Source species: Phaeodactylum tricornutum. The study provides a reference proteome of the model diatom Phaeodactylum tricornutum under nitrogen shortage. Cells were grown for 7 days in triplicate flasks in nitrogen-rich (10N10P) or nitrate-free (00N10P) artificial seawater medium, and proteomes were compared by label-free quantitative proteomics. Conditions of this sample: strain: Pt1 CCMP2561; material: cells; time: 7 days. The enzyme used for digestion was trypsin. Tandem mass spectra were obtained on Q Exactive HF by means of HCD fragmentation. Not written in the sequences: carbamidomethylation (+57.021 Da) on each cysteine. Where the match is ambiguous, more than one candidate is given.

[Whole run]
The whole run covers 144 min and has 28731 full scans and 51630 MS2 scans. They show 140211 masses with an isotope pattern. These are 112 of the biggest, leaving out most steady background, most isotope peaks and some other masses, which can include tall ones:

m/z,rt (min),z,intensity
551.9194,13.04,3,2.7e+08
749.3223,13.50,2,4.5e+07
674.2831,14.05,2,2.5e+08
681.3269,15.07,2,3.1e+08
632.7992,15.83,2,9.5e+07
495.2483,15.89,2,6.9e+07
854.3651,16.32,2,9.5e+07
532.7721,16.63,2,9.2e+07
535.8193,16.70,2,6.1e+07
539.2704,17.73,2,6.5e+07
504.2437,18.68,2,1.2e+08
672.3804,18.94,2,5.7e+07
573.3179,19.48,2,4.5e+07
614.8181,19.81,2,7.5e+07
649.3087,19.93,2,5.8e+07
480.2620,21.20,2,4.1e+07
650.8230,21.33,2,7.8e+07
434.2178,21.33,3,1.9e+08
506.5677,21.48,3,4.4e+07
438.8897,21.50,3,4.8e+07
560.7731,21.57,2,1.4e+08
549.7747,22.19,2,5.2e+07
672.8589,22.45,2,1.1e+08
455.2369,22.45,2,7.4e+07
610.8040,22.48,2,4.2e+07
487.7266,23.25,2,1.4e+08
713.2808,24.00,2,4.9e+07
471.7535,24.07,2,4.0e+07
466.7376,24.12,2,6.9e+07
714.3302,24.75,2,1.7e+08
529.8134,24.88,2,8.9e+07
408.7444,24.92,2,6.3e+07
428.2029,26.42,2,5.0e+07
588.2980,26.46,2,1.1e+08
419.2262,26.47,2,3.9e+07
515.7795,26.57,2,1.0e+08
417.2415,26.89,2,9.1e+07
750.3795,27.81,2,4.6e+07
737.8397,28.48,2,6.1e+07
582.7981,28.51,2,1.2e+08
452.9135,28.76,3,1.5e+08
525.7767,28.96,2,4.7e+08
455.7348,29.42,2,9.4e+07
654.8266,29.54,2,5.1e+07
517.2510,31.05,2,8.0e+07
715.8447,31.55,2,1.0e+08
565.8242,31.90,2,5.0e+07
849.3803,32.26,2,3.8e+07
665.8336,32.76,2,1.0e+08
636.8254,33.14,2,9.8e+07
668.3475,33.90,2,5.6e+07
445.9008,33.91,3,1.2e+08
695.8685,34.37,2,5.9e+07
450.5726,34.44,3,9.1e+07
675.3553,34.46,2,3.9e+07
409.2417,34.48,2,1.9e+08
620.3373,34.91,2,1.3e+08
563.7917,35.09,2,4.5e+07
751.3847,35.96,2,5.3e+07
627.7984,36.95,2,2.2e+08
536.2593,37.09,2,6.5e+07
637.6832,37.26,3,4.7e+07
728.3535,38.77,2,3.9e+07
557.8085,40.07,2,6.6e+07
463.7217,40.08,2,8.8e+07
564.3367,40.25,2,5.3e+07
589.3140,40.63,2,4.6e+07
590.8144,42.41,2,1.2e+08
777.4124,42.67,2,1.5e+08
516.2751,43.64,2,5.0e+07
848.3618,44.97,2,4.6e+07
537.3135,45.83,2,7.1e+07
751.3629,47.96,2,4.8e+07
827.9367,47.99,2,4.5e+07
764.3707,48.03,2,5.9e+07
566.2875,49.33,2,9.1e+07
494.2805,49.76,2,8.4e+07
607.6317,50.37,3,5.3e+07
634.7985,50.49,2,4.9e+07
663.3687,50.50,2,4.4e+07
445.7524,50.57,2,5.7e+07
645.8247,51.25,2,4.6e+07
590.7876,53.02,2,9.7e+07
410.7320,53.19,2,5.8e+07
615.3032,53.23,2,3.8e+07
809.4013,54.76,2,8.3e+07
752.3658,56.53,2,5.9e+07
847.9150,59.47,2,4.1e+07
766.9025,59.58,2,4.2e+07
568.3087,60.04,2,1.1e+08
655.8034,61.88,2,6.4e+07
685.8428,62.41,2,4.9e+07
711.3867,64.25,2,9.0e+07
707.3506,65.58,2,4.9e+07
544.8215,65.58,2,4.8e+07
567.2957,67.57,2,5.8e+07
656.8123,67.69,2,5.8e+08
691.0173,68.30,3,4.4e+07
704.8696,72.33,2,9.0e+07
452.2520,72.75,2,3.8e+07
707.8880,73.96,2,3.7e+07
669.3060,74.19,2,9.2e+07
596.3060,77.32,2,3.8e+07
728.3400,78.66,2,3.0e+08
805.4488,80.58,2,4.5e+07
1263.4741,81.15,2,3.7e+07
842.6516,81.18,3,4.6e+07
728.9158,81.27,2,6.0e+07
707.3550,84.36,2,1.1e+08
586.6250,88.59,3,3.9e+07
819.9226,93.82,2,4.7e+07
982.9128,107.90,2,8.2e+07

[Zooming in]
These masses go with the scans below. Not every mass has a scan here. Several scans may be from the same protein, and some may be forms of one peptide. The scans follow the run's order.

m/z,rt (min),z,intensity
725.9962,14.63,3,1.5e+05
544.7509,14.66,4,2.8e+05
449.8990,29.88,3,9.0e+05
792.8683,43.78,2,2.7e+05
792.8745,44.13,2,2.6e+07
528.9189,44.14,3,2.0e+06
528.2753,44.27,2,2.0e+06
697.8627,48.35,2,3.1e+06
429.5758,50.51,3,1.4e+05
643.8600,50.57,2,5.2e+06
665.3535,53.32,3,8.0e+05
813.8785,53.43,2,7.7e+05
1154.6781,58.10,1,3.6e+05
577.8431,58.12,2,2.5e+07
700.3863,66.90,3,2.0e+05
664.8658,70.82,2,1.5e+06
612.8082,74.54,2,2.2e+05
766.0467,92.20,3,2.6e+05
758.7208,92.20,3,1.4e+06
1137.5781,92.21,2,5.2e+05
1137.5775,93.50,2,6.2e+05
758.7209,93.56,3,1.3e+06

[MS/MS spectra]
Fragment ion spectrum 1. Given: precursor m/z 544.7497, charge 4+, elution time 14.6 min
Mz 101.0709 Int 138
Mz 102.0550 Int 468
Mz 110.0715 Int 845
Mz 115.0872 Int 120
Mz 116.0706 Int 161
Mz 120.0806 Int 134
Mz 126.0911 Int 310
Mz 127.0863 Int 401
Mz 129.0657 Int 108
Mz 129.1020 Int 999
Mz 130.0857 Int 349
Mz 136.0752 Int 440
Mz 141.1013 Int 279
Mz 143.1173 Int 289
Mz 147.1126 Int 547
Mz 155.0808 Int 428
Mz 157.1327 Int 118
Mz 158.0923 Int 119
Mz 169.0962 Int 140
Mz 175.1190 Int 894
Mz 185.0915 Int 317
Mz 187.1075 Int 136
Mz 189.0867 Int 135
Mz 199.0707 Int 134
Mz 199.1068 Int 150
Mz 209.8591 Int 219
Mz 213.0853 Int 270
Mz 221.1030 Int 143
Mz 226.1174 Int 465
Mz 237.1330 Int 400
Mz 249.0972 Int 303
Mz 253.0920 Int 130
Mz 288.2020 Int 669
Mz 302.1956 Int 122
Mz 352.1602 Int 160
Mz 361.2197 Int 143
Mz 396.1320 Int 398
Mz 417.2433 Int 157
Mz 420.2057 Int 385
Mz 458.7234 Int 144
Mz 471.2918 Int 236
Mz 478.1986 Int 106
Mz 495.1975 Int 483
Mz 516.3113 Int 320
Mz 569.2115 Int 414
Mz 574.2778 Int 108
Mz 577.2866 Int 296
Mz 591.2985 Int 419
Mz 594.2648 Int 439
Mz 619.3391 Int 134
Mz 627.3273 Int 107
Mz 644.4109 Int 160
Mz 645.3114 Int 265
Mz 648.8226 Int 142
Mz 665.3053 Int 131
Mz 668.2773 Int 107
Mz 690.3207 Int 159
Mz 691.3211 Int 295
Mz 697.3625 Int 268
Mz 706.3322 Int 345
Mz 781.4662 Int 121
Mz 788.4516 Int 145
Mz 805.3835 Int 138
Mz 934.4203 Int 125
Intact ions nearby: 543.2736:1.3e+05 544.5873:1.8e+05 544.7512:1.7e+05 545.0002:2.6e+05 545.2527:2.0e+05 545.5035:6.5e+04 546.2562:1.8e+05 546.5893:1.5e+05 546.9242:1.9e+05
Possible sequences: {"VHDCGVDPDNGDNHKVEIR": "98%"}
Annotated peaks: 102.0550: E immonium | 110.0715: H immonium | 158.0923: y_1-17 | 175.1190: y_1 | 237.1330: b_2 | 288.2020: y_2 | 352.1602: b_3 | 417.2433: y_3 | 516.3113: y_4 | 569.2115: b_5 | 591.2985: y_10(2+) | 644.4109: y_5 | 648.8226: y_11(2+) | 668.2773: b_6 | 781.4662: y_6

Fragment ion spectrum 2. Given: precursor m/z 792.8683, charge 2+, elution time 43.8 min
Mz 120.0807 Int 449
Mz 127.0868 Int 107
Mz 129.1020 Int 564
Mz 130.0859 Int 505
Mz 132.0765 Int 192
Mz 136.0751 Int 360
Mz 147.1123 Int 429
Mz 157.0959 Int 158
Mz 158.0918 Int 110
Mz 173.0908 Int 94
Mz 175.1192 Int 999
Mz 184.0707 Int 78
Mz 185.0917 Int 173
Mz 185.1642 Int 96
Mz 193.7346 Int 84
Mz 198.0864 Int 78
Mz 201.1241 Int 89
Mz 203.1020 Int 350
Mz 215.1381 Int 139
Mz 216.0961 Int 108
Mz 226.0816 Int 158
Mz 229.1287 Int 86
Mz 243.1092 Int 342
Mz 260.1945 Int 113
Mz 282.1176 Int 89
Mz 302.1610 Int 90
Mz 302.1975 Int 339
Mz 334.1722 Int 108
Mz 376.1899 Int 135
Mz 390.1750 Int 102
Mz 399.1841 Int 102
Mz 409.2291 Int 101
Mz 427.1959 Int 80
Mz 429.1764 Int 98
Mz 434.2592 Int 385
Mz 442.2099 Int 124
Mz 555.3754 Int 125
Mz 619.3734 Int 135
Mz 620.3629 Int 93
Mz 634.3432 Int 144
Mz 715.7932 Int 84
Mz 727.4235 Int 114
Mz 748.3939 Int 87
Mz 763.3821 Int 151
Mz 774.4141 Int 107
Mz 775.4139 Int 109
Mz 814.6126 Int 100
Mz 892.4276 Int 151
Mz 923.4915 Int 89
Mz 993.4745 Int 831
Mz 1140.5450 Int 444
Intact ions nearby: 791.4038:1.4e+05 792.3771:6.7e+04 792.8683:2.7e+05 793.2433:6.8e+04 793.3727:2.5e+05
Possible sequences: {"TTNQFTEEAESSLK": "90%"}
Annotated peaks: 120.0807: F immonium | 129.1020: y_1-18 | 130.0859: y_1-17 | 147.1123: y_1 | 185.0917: b_2-18 | 198.0864: internal TN-18 | 201.1241: internal SL | 203.1020: b_2 | 216.0961: internal TN | 243.1092: internal NQ | 260.1945: y_2 | 390.1750: internal NQF | 427.1959: b_4-18 | 434.2592: y_4 | 634.3432: y_6 | 763.3821: y_7 | 892.4276: y_8 | 993.4745: y_9 | 1140.5450: y_10

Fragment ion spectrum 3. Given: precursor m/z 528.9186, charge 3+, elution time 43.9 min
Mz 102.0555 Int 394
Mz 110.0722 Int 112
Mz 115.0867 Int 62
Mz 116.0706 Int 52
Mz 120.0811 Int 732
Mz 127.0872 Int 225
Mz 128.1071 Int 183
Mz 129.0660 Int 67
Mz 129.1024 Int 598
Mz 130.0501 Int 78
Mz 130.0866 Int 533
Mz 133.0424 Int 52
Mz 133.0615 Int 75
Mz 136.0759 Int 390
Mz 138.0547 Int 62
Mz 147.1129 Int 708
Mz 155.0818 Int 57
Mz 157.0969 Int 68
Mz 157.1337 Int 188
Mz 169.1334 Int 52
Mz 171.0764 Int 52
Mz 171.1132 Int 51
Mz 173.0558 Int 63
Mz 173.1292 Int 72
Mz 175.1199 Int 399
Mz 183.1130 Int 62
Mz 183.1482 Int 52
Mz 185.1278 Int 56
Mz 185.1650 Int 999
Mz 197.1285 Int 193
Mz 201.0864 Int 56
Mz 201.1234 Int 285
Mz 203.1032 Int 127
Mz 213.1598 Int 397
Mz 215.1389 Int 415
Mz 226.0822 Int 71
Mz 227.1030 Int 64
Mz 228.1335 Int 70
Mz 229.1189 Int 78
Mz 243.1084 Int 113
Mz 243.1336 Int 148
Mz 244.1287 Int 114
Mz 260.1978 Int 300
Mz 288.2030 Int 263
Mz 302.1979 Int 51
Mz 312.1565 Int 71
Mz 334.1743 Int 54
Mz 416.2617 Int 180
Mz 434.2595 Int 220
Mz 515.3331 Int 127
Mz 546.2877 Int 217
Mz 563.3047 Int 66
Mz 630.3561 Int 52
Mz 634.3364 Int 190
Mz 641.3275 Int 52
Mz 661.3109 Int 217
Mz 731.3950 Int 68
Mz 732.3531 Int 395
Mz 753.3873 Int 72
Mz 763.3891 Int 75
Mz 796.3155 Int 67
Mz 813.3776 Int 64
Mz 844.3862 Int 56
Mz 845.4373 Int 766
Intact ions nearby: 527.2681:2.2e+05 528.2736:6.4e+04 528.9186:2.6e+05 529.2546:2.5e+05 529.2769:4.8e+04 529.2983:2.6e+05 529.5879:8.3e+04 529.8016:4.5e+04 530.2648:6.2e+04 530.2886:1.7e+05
The same neutral mass as scan 2, in a different charge state and at about the same time. The peaks in common include scan 2's b_2, y_1, y_2, y_4, y_6 and y_7.
Possible sequences: {"TTNQFTEEAESSLK": "99%"}
Annotated peaks: 102.0555: E immonium | 120.0811: F immonium | 129.1024: y_1-18 | 130.0866: y_1-17 | 147.1129: y_1 | 203.1032: b_2 | 260.1978: y_2 | 434.2595: y_4 | 563.3047: y_5 | 634.3364: y_6 | 763.3891: y_7

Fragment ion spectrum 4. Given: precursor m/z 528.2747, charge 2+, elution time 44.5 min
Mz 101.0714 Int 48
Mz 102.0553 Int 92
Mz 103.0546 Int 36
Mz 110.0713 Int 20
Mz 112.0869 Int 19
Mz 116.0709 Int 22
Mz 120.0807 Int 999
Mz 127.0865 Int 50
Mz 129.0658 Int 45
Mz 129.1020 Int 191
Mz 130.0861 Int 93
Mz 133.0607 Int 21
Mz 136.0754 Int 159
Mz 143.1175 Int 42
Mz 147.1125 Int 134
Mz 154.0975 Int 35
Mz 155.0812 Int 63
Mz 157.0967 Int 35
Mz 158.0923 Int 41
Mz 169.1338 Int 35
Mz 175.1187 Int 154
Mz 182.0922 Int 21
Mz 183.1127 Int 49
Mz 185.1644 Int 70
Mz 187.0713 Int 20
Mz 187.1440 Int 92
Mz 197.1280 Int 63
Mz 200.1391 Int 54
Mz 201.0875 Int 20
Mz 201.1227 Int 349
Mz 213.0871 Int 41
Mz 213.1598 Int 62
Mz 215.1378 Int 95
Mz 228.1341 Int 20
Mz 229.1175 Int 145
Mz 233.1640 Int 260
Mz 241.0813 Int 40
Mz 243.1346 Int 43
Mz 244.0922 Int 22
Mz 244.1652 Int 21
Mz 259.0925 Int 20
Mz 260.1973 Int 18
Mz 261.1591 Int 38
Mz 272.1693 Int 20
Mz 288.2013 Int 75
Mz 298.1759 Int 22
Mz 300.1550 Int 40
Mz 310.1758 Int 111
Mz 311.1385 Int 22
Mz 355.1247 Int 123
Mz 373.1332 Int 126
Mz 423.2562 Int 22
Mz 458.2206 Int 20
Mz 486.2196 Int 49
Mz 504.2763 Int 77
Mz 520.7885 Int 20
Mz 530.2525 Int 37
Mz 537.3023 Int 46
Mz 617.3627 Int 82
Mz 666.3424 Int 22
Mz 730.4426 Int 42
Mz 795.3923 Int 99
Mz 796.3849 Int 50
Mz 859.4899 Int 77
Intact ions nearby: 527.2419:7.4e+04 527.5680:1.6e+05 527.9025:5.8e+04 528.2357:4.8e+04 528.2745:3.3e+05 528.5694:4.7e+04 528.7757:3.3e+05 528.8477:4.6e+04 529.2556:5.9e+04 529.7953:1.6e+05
Possible sequences: {"FLEENLYK": "99%"}
Annotated peaks: 102.0553: E immonium | 120.0807: F immonium | 129.1020: y_1-18 | 130.0861: y_1-17 | 136.0754: Y immonium | 147.1125: y_1 | 233.1640: a_2 | 261.1591: b_2 | 310.1758: y_2 | 355.1247: internal EEN-18 | 373.1332: internal EEN | 423.2562: y_3 | 486.2196: internal LEEN | 537.3023: y_4 | 666.3424: y_5 | 795.3923: y_6

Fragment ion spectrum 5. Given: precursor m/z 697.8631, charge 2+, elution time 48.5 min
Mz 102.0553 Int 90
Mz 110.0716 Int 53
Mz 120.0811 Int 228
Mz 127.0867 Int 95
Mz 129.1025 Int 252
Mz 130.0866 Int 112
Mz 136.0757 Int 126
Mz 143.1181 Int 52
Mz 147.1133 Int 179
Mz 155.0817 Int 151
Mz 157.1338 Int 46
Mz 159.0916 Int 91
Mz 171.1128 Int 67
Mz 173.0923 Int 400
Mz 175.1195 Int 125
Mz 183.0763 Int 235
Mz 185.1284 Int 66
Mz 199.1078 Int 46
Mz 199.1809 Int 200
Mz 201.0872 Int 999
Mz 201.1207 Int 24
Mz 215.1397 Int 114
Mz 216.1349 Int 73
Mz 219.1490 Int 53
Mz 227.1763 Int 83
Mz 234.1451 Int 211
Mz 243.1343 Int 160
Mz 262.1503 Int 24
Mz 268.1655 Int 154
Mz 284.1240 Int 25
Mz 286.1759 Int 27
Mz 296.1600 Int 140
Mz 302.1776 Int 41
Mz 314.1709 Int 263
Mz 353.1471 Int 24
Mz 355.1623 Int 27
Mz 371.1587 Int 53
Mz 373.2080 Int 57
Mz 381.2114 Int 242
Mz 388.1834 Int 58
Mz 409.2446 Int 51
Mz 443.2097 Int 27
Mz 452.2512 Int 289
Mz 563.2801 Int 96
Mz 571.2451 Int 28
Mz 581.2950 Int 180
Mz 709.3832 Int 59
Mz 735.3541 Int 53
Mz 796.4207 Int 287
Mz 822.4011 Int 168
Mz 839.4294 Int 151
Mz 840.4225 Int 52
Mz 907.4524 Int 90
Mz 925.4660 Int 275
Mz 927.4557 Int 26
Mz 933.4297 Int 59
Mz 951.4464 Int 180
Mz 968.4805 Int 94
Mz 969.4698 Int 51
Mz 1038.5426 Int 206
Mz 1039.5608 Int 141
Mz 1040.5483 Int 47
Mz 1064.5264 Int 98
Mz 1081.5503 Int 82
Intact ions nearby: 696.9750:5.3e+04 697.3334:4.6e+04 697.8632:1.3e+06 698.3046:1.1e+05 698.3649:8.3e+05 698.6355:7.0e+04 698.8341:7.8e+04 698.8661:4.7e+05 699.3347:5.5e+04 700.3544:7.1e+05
Possible sequences: {"EAILESK[Carbamyl]EAFSK": "80%", "something else": "20%"}
Annotated peaks: 102.0553: a_1 | 120.0811: F immonium | 129.1025: y_1-18 | 130.0866: y_1-17 | 147.1133: y_1 | 157.1338: internal AI-28 | 173.0923: a_2 | 183.0763: b_2-18 | 185.1284: internal AI | 199.1809: internal IL-28 | 201.0872: b_2 | 215.1397: internal LE-28 | 216.1349: y_2-18 | 227.1763: internal IL | 234.1451: y_2 | 243.1343: internal LE | 286.1759: a_3 | 296.1600: b_3-18 | 314.1709: b_3 | 381.2114: y_3 | 388.1834: internal ESK[Carbamyl] | 409.2446: b_4-18 | 452.2512: y_4 | 563.2801: y_5-18 | 581.2950: y_5 | 796.4207: b_7-18 | 822.4011: y_7-17 | 839.4294: y_7 | 925.4660: b_8-18 | 951.4464: y_8-17 | 968.4805: y_8 | 1064.5264: y_9-17 | 1081.5503: y_9

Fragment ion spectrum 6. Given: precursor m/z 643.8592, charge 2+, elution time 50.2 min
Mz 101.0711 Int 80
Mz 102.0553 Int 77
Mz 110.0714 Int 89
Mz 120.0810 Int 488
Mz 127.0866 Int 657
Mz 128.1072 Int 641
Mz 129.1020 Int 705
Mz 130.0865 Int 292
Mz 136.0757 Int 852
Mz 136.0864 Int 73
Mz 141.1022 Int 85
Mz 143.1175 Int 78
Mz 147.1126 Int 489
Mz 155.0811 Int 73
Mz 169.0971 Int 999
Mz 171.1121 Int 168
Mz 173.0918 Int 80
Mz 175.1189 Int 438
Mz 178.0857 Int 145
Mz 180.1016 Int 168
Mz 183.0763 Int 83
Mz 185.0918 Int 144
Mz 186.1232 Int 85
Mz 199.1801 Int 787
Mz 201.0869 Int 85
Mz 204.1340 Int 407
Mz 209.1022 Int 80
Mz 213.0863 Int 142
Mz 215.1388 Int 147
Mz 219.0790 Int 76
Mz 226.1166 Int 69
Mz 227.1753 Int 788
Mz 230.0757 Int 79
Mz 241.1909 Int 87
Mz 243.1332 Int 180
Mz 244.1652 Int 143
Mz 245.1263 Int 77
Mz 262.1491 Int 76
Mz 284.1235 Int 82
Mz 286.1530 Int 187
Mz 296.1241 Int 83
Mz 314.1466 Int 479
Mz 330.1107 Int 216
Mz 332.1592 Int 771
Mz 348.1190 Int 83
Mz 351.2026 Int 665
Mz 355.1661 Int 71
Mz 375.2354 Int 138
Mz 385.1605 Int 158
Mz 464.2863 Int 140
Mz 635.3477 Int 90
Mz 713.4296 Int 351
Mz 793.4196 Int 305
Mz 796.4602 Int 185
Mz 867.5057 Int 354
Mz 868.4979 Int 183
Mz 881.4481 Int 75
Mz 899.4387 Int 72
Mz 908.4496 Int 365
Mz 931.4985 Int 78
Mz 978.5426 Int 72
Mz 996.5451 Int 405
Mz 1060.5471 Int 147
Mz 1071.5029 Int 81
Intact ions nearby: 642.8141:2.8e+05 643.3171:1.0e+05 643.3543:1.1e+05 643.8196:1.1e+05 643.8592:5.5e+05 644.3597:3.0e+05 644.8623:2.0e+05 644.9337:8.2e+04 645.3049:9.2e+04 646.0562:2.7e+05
Possible sequences: {"LLEAM[Oxidation]APGIISR": "99%"}
Annotated peaks: 102.0553: E immonium | 175.1189: y_1 | 199.1801: a_2 | 227.1753: b_2 | 245.1263: y_2-17 | 262.1491: y_2 | 375.2354: y_3 | 635.3477: p-17(2+) | 713.4296: y_7 | 867.5057: y_9-64 | 931.4985: y_9 | 996.5451: y_10-64 | 1060.5471: y_10

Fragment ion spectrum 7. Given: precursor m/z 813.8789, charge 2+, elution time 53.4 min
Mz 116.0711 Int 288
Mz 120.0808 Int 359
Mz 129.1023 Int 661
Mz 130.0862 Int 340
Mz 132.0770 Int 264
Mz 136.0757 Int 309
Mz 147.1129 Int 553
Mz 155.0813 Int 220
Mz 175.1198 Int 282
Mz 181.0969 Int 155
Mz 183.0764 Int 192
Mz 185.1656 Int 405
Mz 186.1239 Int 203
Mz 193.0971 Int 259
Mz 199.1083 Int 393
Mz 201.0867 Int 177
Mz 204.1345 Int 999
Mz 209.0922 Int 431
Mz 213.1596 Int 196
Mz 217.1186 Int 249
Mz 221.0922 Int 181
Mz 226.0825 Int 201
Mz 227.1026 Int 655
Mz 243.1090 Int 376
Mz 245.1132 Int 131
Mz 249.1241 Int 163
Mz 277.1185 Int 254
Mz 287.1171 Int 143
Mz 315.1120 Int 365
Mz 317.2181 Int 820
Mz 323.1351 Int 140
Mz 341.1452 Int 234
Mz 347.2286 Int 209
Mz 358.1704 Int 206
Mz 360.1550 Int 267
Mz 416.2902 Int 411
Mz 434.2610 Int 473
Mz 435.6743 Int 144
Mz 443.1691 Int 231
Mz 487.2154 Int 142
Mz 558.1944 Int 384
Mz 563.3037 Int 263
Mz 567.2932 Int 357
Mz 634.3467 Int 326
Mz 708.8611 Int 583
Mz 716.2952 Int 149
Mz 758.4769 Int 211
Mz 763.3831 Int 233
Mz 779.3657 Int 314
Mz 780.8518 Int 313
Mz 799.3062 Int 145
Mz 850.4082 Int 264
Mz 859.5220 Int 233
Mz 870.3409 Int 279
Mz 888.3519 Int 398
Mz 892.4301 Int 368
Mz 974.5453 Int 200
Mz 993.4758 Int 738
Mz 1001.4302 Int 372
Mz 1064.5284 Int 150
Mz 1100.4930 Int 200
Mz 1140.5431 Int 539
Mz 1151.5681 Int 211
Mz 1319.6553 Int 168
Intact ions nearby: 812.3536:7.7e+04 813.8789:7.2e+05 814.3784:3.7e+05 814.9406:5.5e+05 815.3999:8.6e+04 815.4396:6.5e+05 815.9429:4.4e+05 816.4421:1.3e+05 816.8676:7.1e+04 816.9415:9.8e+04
Relative to scan 3, the neutral mass is about 42.01 Da heavier. Shared peaks include scan 3's y_1, y_4, y_5, y_6 and y_7. Shifted by that mass: that scan's b_2 to 245.1132.
Possible sequences: {"[Acetyl]-TTNQFTEEAESSLK": "85%", "something else": "15%"}
Annotated peaks: 116.0711: a_1 | 120.0808: F immonium | 129.1023: y_1-18 | 130.0862: y_1-17 | 147.1129: y_1 | 217.1186: a_2 | 227.1026: b_2-18 | 245.1132: b_2 | 341.1452: b_3-18 | 347.2286: y_3 | 434.2610: y_4 | 487.2154: b_4 | 563.3037: y_5 | 634.3467: y_6 | 763.3831: y_7 | 892.4301: y_8 | 993.4758: y_9 | 1140.5431: y_10

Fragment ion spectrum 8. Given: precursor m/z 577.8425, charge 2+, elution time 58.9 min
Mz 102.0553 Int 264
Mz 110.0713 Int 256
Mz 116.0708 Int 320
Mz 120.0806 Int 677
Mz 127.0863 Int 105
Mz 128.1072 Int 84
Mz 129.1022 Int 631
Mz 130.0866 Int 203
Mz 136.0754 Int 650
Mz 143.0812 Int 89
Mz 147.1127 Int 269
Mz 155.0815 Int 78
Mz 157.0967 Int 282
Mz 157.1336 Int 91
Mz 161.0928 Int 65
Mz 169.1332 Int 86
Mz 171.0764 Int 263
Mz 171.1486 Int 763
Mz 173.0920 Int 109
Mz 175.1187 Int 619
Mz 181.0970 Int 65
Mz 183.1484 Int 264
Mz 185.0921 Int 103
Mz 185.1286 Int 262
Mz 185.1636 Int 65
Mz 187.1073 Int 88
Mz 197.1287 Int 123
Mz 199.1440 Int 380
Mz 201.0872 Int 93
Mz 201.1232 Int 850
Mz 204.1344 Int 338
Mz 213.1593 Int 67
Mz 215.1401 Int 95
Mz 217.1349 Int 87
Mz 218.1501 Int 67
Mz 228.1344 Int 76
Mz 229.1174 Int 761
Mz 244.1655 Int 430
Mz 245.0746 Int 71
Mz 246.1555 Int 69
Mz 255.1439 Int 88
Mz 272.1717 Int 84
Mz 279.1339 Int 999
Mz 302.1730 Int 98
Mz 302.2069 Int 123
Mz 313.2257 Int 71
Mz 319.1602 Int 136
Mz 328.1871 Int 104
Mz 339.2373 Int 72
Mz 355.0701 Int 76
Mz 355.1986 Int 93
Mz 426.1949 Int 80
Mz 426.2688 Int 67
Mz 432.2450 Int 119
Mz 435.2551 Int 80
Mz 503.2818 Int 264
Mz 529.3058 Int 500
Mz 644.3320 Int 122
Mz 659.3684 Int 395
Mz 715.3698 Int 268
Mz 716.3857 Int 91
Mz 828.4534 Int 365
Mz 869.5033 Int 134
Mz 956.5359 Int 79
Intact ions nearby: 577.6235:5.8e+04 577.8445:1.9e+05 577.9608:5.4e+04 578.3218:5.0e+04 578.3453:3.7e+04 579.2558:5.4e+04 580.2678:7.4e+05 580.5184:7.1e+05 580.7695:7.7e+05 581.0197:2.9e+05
Possible sequences: {"VVSPLGVAIDGK": "99%"}
Annotated peaks: 129.1022: y_1-18 | 130.0866: y_1-17 | 147.1127: y_1 | 171.1486: a_2 | 187.1073: y_2-17 | 199.1440: b_2 | 204.1344: y_2 | 228.1344: internal GVA | 319.1602: y_3 | 355.1986: internal SPLG | 432.2450: y_4 | 435.2551: y_9(2+) | 503.2818: y_5 | 659.3684: y_7 | 869.5033: y_9 | 956.5359: y_10

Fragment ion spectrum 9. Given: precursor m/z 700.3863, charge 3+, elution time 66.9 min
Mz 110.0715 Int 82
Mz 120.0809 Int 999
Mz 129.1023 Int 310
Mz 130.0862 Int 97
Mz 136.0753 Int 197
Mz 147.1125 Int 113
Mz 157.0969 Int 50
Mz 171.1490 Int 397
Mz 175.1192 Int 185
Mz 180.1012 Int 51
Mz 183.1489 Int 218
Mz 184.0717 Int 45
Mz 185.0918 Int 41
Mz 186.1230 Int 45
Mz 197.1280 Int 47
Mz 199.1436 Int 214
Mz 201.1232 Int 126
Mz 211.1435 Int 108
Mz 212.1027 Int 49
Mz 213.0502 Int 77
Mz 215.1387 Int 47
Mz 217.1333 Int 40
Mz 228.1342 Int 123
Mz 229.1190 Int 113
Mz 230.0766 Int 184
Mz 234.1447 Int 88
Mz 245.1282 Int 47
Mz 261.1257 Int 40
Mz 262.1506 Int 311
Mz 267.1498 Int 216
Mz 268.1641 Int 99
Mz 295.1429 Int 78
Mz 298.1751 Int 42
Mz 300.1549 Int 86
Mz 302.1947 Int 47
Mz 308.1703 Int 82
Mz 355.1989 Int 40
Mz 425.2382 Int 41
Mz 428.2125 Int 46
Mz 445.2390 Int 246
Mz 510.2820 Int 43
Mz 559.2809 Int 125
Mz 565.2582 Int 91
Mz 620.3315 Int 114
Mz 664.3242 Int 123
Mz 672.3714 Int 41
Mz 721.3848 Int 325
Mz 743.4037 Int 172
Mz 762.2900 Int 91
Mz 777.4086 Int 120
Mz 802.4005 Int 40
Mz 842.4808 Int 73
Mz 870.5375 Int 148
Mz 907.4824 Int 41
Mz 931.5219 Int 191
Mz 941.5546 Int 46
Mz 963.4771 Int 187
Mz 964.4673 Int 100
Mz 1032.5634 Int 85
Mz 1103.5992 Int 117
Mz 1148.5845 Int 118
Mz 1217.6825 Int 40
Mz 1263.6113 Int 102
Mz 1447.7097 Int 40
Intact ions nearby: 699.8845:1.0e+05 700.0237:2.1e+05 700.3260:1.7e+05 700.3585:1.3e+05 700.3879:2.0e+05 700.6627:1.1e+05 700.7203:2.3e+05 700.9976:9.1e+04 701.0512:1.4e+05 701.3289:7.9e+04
Relative to scan 8, this peptide measures about 944.47 Da heavier. The peaks in common include scan 8's b_2. Shifted by that mass, divided by the ion's charge: that scan's y_2 to 1148.5845 (y_11 here), y_3 to 1263.6113 (y_12 here), y_9(2+) to 907.4824 (y_18(2+) here).
Possible sequences: {"VVSPLGVAIDGKGEIVTSDSR": "99%"}
Annotated peaks: 171.1490: a_2 | 175.1192: y_1 | 199.1436: b_2 | 228.1342: internal GVA | 245.1282: y_2-17 | 262.1506: y_2 | 268.1641: b_3-18 | 298.1751: internal SPL | 300.1549: internal AID | 355.1989: internal SPLG | 565.2582: y_5 | 664.3242: y_6 | 777.4086: y_7 | 907.4824: y_18(2+) | 963.4771: y_9 | 1148.5845: y_11 | 1263.6113: y_12

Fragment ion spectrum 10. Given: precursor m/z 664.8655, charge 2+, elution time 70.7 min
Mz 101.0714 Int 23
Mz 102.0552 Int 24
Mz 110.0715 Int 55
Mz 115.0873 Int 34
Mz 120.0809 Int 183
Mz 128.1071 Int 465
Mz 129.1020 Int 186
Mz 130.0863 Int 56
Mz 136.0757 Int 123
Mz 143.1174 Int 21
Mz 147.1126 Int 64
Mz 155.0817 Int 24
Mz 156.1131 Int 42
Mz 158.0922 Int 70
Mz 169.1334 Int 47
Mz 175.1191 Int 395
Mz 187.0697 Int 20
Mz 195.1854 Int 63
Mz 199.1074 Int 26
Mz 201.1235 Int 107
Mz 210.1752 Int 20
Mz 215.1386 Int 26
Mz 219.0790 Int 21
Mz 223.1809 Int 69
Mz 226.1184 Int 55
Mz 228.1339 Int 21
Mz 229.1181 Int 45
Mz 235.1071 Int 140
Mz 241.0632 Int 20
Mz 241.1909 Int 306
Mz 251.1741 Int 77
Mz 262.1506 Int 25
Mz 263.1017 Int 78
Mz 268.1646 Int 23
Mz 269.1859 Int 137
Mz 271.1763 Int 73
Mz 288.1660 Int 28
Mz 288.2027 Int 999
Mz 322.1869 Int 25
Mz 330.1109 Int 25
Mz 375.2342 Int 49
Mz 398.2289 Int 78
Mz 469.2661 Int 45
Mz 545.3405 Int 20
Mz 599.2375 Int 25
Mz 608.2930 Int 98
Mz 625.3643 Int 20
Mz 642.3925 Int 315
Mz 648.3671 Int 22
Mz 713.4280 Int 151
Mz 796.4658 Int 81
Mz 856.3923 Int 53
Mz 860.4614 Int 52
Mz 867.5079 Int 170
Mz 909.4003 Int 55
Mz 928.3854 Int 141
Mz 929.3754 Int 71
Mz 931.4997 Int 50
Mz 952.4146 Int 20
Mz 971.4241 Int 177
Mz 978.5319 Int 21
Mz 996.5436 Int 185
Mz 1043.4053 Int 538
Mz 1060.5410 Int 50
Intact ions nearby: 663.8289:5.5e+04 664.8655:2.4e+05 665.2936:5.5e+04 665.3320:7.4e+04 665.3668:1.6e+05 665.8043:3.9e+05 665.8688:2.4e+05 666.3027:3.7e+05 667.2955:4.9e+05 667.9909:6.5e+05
Compared with scan 6, the neutral mass is about 42.01 Da heavier. Shared peaks include scan 6's y_1, y_2, y_3, y_7, y_9 and y_10. Shifted by that mass: that scan's b_2 to 269.1859.
Possible sequences: {"[Acetyl]-LLEAM[Oxidation]APGIISR": "90%"}
Annotated peaks: 102.0552: E immonium | 128.1071: a_1 | 158.0922: y_1-17 | 175.1191: y_1 | 226.1184: internal APG | 241.1909: a_2 | 251.1741: b_2-18 | 262.1506: y_2 | 268.1646: internal PGI | 269.1859: b_2 | 375.2342: y_3 | 398.2289: b_3 | 469.2661: b_4 | 545.3405: y_5 | 625.3643: y_6-17 | 642.3925: y_6 | 713.4280: y_7 | 796.4658: y_8-64 | 860.4614: y_8 | 867.5079: y_9-64 | 931.4997: y_9 | 996.5436: y_10-64 | 1060.5410: y_10

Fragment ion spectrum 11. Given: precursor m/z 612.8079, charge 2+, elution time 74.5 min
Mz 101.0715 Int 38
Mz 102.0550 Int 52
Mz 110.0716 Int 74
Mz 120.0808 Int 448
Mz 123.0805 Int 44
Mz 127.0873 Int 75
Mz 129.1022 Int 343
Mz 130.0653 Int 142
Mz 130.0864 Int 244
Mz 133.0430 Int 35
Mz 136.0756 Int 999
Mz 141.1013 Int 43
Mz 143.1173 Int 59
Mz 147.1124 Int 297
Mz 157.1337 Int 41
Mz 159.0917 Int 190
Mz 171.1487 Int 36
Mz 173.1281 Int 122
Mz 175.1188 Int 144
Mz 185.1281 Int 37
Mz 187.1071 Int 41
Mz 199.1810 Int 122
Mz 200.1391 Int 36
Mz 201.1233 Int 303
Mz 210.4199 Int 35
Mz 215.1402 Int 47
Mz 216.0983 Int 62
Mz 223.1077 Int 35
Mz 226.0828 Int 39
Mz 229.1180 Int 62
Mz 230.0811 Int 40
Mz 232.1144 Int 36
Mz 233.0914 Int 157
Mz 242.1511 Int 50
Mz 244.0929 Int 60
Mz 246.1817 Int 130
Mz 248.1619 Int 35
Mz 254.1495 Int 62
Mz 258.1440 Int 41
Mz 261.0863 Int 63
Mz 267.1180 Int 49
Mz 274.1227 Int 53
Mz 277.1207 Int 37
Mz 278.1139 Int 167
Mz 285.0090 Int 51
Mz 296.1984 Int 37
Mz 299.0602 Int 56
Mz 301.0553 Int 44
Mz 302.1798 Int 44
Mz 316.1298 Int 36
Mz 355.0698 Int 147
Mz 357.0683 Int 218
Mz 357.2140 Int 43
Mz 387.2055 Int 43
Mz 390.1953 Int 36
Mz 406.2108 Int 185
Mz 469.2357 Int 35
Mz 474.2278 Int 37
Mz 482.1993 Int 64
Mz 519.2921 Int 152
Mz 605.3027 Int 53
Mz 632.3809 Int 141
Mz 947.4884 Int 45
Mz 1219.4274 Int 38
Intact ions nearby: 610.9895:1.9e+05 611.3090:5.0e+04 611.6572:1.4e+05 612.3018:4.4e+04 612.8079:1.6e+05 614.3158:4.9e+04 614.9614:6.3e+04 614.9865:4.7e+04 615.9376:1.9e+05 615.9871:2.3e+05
Possible sequences: {"YNEWLLCVK": "99%"}
Annotated peaks: 102.0550: E immonium | 129.1022: y_1-18 | 130.0864: y_1-17 | 133.0430: C(cam) immonium | 136.0756: Y immonium | 147.1124: y_1 | 159.0917: W immonium | 246.1817: y_2 | 261.0863: b_2-17 | 278.1139: b_2 | 387.2055: internal LLC | 406.2108: y_3 | 519.2921: y_4 | 632.3809: y_5 | 947.4884: y_7

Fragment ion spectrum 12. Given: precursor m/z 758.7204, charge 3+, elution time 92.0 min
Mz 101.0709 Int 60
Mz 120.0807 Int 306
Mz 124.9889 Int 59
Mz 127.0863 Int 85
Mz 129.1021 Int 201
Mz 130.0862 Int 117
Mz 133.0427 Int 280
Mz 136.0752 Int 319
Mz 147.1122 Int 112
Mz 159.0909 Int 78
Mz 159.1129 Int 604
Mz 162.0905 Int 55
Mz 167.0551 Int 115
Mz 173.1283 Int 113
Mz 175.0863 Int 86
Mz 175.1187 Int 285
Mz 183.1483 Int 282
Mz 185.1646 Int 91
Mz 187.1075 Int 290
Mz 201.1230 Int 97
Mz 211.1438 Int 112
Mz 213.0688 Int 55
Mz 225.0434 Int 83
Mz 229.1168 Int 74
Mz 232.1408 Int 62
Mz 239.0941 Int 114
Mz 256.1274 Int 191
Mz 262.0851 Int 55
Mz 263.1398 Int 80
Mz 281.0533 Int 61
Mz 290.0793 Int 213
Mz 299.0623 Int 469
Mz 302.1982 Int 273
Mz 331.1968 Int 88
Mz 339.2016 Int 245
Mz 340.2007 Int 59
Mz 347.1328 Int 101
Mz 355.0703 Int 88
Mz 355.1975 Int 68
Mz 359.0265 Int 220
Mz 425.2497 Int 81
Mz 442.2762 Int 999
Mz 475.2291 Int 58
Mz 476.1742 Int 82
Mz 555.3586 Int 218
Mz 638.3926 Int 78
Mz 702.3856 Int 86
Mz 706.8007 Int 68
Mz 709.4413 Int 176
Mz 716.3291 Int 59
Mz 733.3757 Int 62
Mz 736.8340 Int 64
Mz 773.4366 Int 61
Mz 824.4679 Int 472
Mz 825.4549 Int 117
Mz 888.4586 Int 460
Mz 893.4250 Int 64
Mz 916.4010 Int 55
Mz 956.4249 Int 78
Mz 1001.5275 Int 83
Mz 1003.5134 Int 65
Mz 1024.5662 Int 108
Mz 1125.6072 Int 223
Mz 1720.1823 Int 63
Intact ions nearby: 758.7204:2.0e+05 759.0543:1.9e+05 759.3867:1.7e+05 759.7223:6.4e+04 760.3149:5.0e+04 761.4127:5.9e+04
Possible sequences: {"SVCEPLQTGITSIDAM[Oxidation]IPIGR": "99%"}
Annotated peaks: 101.0709: Q immonium | 133.0427: C(cam) immonium | 159.1129: a_2 | 175.1187: y_1 | 187.1075: b_2 | 232.1408: y_2 | 339.2016: internal PLQ | 347.1328: b_3 | 425.2497: y_4-17 | 442.2762: y_4 | 476.1742: b_4 | 555.3586: y_5 | 638.3926: y_6-64 | 702.3856: y_6 | 773.4366: y_7 | 888.4586: y_8 | 1001.5275: y_9

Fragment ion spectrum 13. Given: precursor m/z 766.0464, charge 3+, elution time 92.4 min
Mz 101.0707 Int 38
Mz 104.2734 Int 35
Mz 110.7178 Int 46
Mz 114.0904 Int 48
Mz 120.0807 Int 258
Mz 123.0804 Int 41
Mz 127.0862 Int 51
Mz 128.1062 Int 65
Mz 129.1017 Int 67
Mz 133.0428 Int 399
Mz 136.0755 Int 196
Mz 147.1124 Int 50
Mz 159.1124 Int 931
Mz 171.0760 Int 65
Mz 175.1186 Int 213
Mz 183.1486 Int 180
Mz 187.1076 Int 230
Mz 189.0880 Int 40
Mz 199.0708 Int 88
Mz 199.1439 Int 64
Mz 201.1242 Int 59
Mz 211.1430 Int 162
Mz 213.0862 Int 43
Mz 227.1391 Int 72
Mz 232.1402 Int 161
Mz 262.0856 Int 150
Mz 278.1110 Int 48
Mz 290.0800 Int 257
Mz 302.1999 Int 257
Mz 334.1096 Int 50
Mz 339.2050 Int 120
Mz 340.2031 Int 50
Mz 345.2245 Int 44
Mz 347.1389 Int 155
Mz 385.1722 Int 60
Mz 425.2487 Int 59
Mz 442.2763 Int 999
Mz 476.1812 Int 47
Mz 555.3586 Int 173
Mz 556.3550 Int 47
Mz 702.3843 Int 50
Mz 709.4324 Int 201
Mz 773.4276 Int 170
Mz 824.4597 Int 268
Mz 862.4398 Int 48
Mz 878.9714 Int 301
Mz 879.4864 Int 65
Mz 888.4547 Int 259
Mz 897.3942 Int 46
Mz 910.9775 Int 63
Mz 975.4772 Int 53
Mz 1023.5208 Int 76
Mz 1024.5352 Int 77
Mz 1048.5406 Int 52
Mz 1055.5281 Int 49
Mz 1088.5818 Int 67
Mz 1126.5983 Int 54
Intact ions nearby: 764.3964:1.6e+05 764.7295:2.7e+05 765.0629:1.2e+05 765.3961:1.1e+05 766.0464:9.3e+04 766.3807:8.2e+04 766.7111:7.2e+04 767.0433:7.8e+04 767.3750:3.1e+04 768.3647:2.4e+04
Compared with scan 12, the neutral mass is about 21.98 Da heavier. The peaks in common include scan 12's b_3, b_4, y_1, y_2, y_4, y_5, y_6 and y_7. Moved by the same mass: that scan's y_9 to 1023.5208.
Possible sequences: {"SVCEPLQTGITSIDAM[Oxidation]IPIGR with a sodium ion in place of a proton (+21.982 Da) (unlocalised)": "90%"}
Annotated peaks: 101.0707: Q immonium | 133.0428: C(cam) immonium | 159.1124: a_2 | 171.0760: internal TS-18 | 175.1186: y_1 | 183.1486: internal PL-28 | 187.1076: b_2 | 189.0880: internal TS | 201.1242: internal SI | 211.1430: internal PL | 232.1402: y_2 | 262.0856: internal CE-28 | 290.0800: internal CE | 345.2245: y_3 | 347.1389: b_3 | 425.2487: y_4-17 | 442.2763: y_4 | 476.1812: b_4 | 555.3586: y_5 | 702.3843: y_6 | 709.4324: y_7-64 | 773.4276: y_7 | 862.4398: y_16(2+) | 910.9775: y_17(2+) | 1023.5208: y_9 | 1055.5281: y_19(2+)

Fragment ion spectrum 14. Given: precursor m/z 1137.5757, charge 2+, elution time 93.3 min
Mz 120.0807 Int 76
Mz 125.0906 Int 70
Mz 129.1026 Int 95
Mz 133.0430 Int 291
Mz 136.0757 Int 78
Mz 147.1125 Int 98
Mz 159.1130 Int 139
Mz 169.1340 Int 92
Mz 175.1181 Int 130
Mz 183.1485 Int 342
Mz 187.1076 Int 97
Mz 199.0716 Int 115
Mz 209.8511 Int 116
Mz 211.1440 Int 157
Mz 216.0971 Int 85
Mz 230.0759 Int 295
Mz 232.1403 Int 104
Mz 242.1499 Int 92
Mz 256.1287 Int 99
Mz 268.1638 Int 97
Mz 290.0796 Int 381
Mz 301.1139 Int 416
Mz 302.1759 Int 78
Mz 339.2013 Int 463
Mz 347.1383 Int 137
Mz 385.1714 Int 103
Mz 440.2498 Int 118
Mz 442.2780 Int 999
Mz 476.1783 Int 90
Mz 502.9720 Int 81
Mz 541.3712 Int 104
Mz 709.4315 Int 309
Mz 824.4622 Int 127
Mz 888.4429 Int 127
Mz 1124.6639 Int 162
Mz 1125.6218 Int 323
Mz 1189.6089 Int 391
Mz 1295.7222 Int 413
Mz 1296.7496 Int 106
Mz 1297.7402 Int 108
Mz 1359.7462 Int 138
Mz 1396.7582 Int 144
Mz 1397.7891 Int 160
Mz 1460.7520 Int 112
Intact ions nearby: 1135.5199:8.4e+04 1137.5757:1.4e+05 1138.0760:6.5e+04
Same neutral mass as scan 12, at another charge. The peaks in common include scan 12's b_2, b_3, b_4, y_1, y_2 and y_4.
Possible sequences: {"SVCEPLQTGITSIDAM[Oxidation]IPIGR": "90%"}
Annotated peaks: 133.0430: C(cam) immonium | 159.1130: a_2 | 175.1181: y_1 | 187.1076: b_2 | 232.1403: y_2 | 268.1638: internal PIG | 339.2013: internal PLQ | 347.1383: b_3 | 440.2498: internal PLQT | 442.2780: y_4 | 476.1783: b_4 | 709.4315: y_7-64 | 824.4622: y_8-64 | 1125.6218: y_11-64 | 1189.6089: y_11 | 1359.7462: y_13 | 1460.7520: y_14

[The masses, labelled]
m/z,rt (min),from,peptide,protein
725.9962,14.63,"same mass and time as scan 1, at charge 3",VHDCGVDPDNGDNHKVEIR,Uncharacterized protein (A0A8J9SCQ9)
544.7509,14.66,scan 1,VHDCGVDPDNGDNHKVEIR,Uncharacterized protein (A0A8J9SCQ9)
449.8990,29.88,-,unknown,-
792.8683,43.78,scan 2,TTNQFTEEAESSLK,atpA
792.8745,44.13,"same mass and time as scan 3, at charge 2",TTNQFTEEAESSLK,atpA
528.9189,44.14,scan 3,TTNQFTEEAESSLK,atpA
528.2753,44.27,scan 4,FLEENLYK,Uncharacterized protein (A0A8J9SCQ9)
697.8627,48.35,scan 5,EAILESK[Carbamyl]EAFSK (uncertain),"atpA, if the peptide is right"
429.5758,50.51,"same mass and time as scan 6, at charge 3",LLEAM[Oxidation]APGIISR,atpA
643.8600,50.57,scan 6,LLEAM[Oxidation]APGIISR,atpA
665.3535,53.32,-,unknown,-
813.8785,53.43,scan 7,[Acetyl]-TTNQFTEEAESSLK,atpA
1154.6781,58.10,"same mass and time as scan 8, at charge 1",VVSPLGVAIDGK,atpA
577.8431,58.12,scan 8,VVSPLGVAIDGK,atpA
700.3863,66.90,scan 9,VVSPLGVAIDGKGEIVTSDSR,atpA
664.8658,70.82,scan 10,[Acetyl]-LLEAM[Oxidation]APGIISR,atpA
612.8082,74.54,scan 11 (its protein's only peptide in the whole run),YNEWLLCVK,Uncharacterized protein (B7FUS0) (rests on one peptide)
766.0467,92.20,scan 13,"SVCEPLQTGITSIDAM[Oxidation]IPIGR plus a sodium ion in place of a proton (+21.982 Da), site not determined",atpA
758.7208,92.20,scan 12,SVCEPLQTGITSIDAM[Oxidation]IPIGR,atpA
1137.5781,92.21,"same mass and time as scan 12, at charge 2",SVCEPLQTGITSIDAM[Oxidation]IPIGR,atpA
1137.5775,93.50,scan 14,SVCEPLQTGITSIDAM[Oxidation]IPIGR,atpA
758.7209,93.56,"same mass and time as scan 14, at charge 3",SVCEPLQTGITSIDAM[Oxidation]IPIGR,atpA

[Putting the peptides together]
- Scans 1 and 4: 2 peptides of Uncharacterized protein (PTTT1_LOCUS32758, A0A8J9SCQ9). These scans cover residues 32-39 and 96-114 of its 142 residues.
- Scans 2, 3, 6, 7, 8, 9, 10, 12, 13 and 14: 5 peptides of ATP synthase subunit alpha, chloroplastic (atpA, A0T0F1). These scans cover residues 108-140, 142-162 and 478-491 of its 505 residues. Scan 5 may belong here too.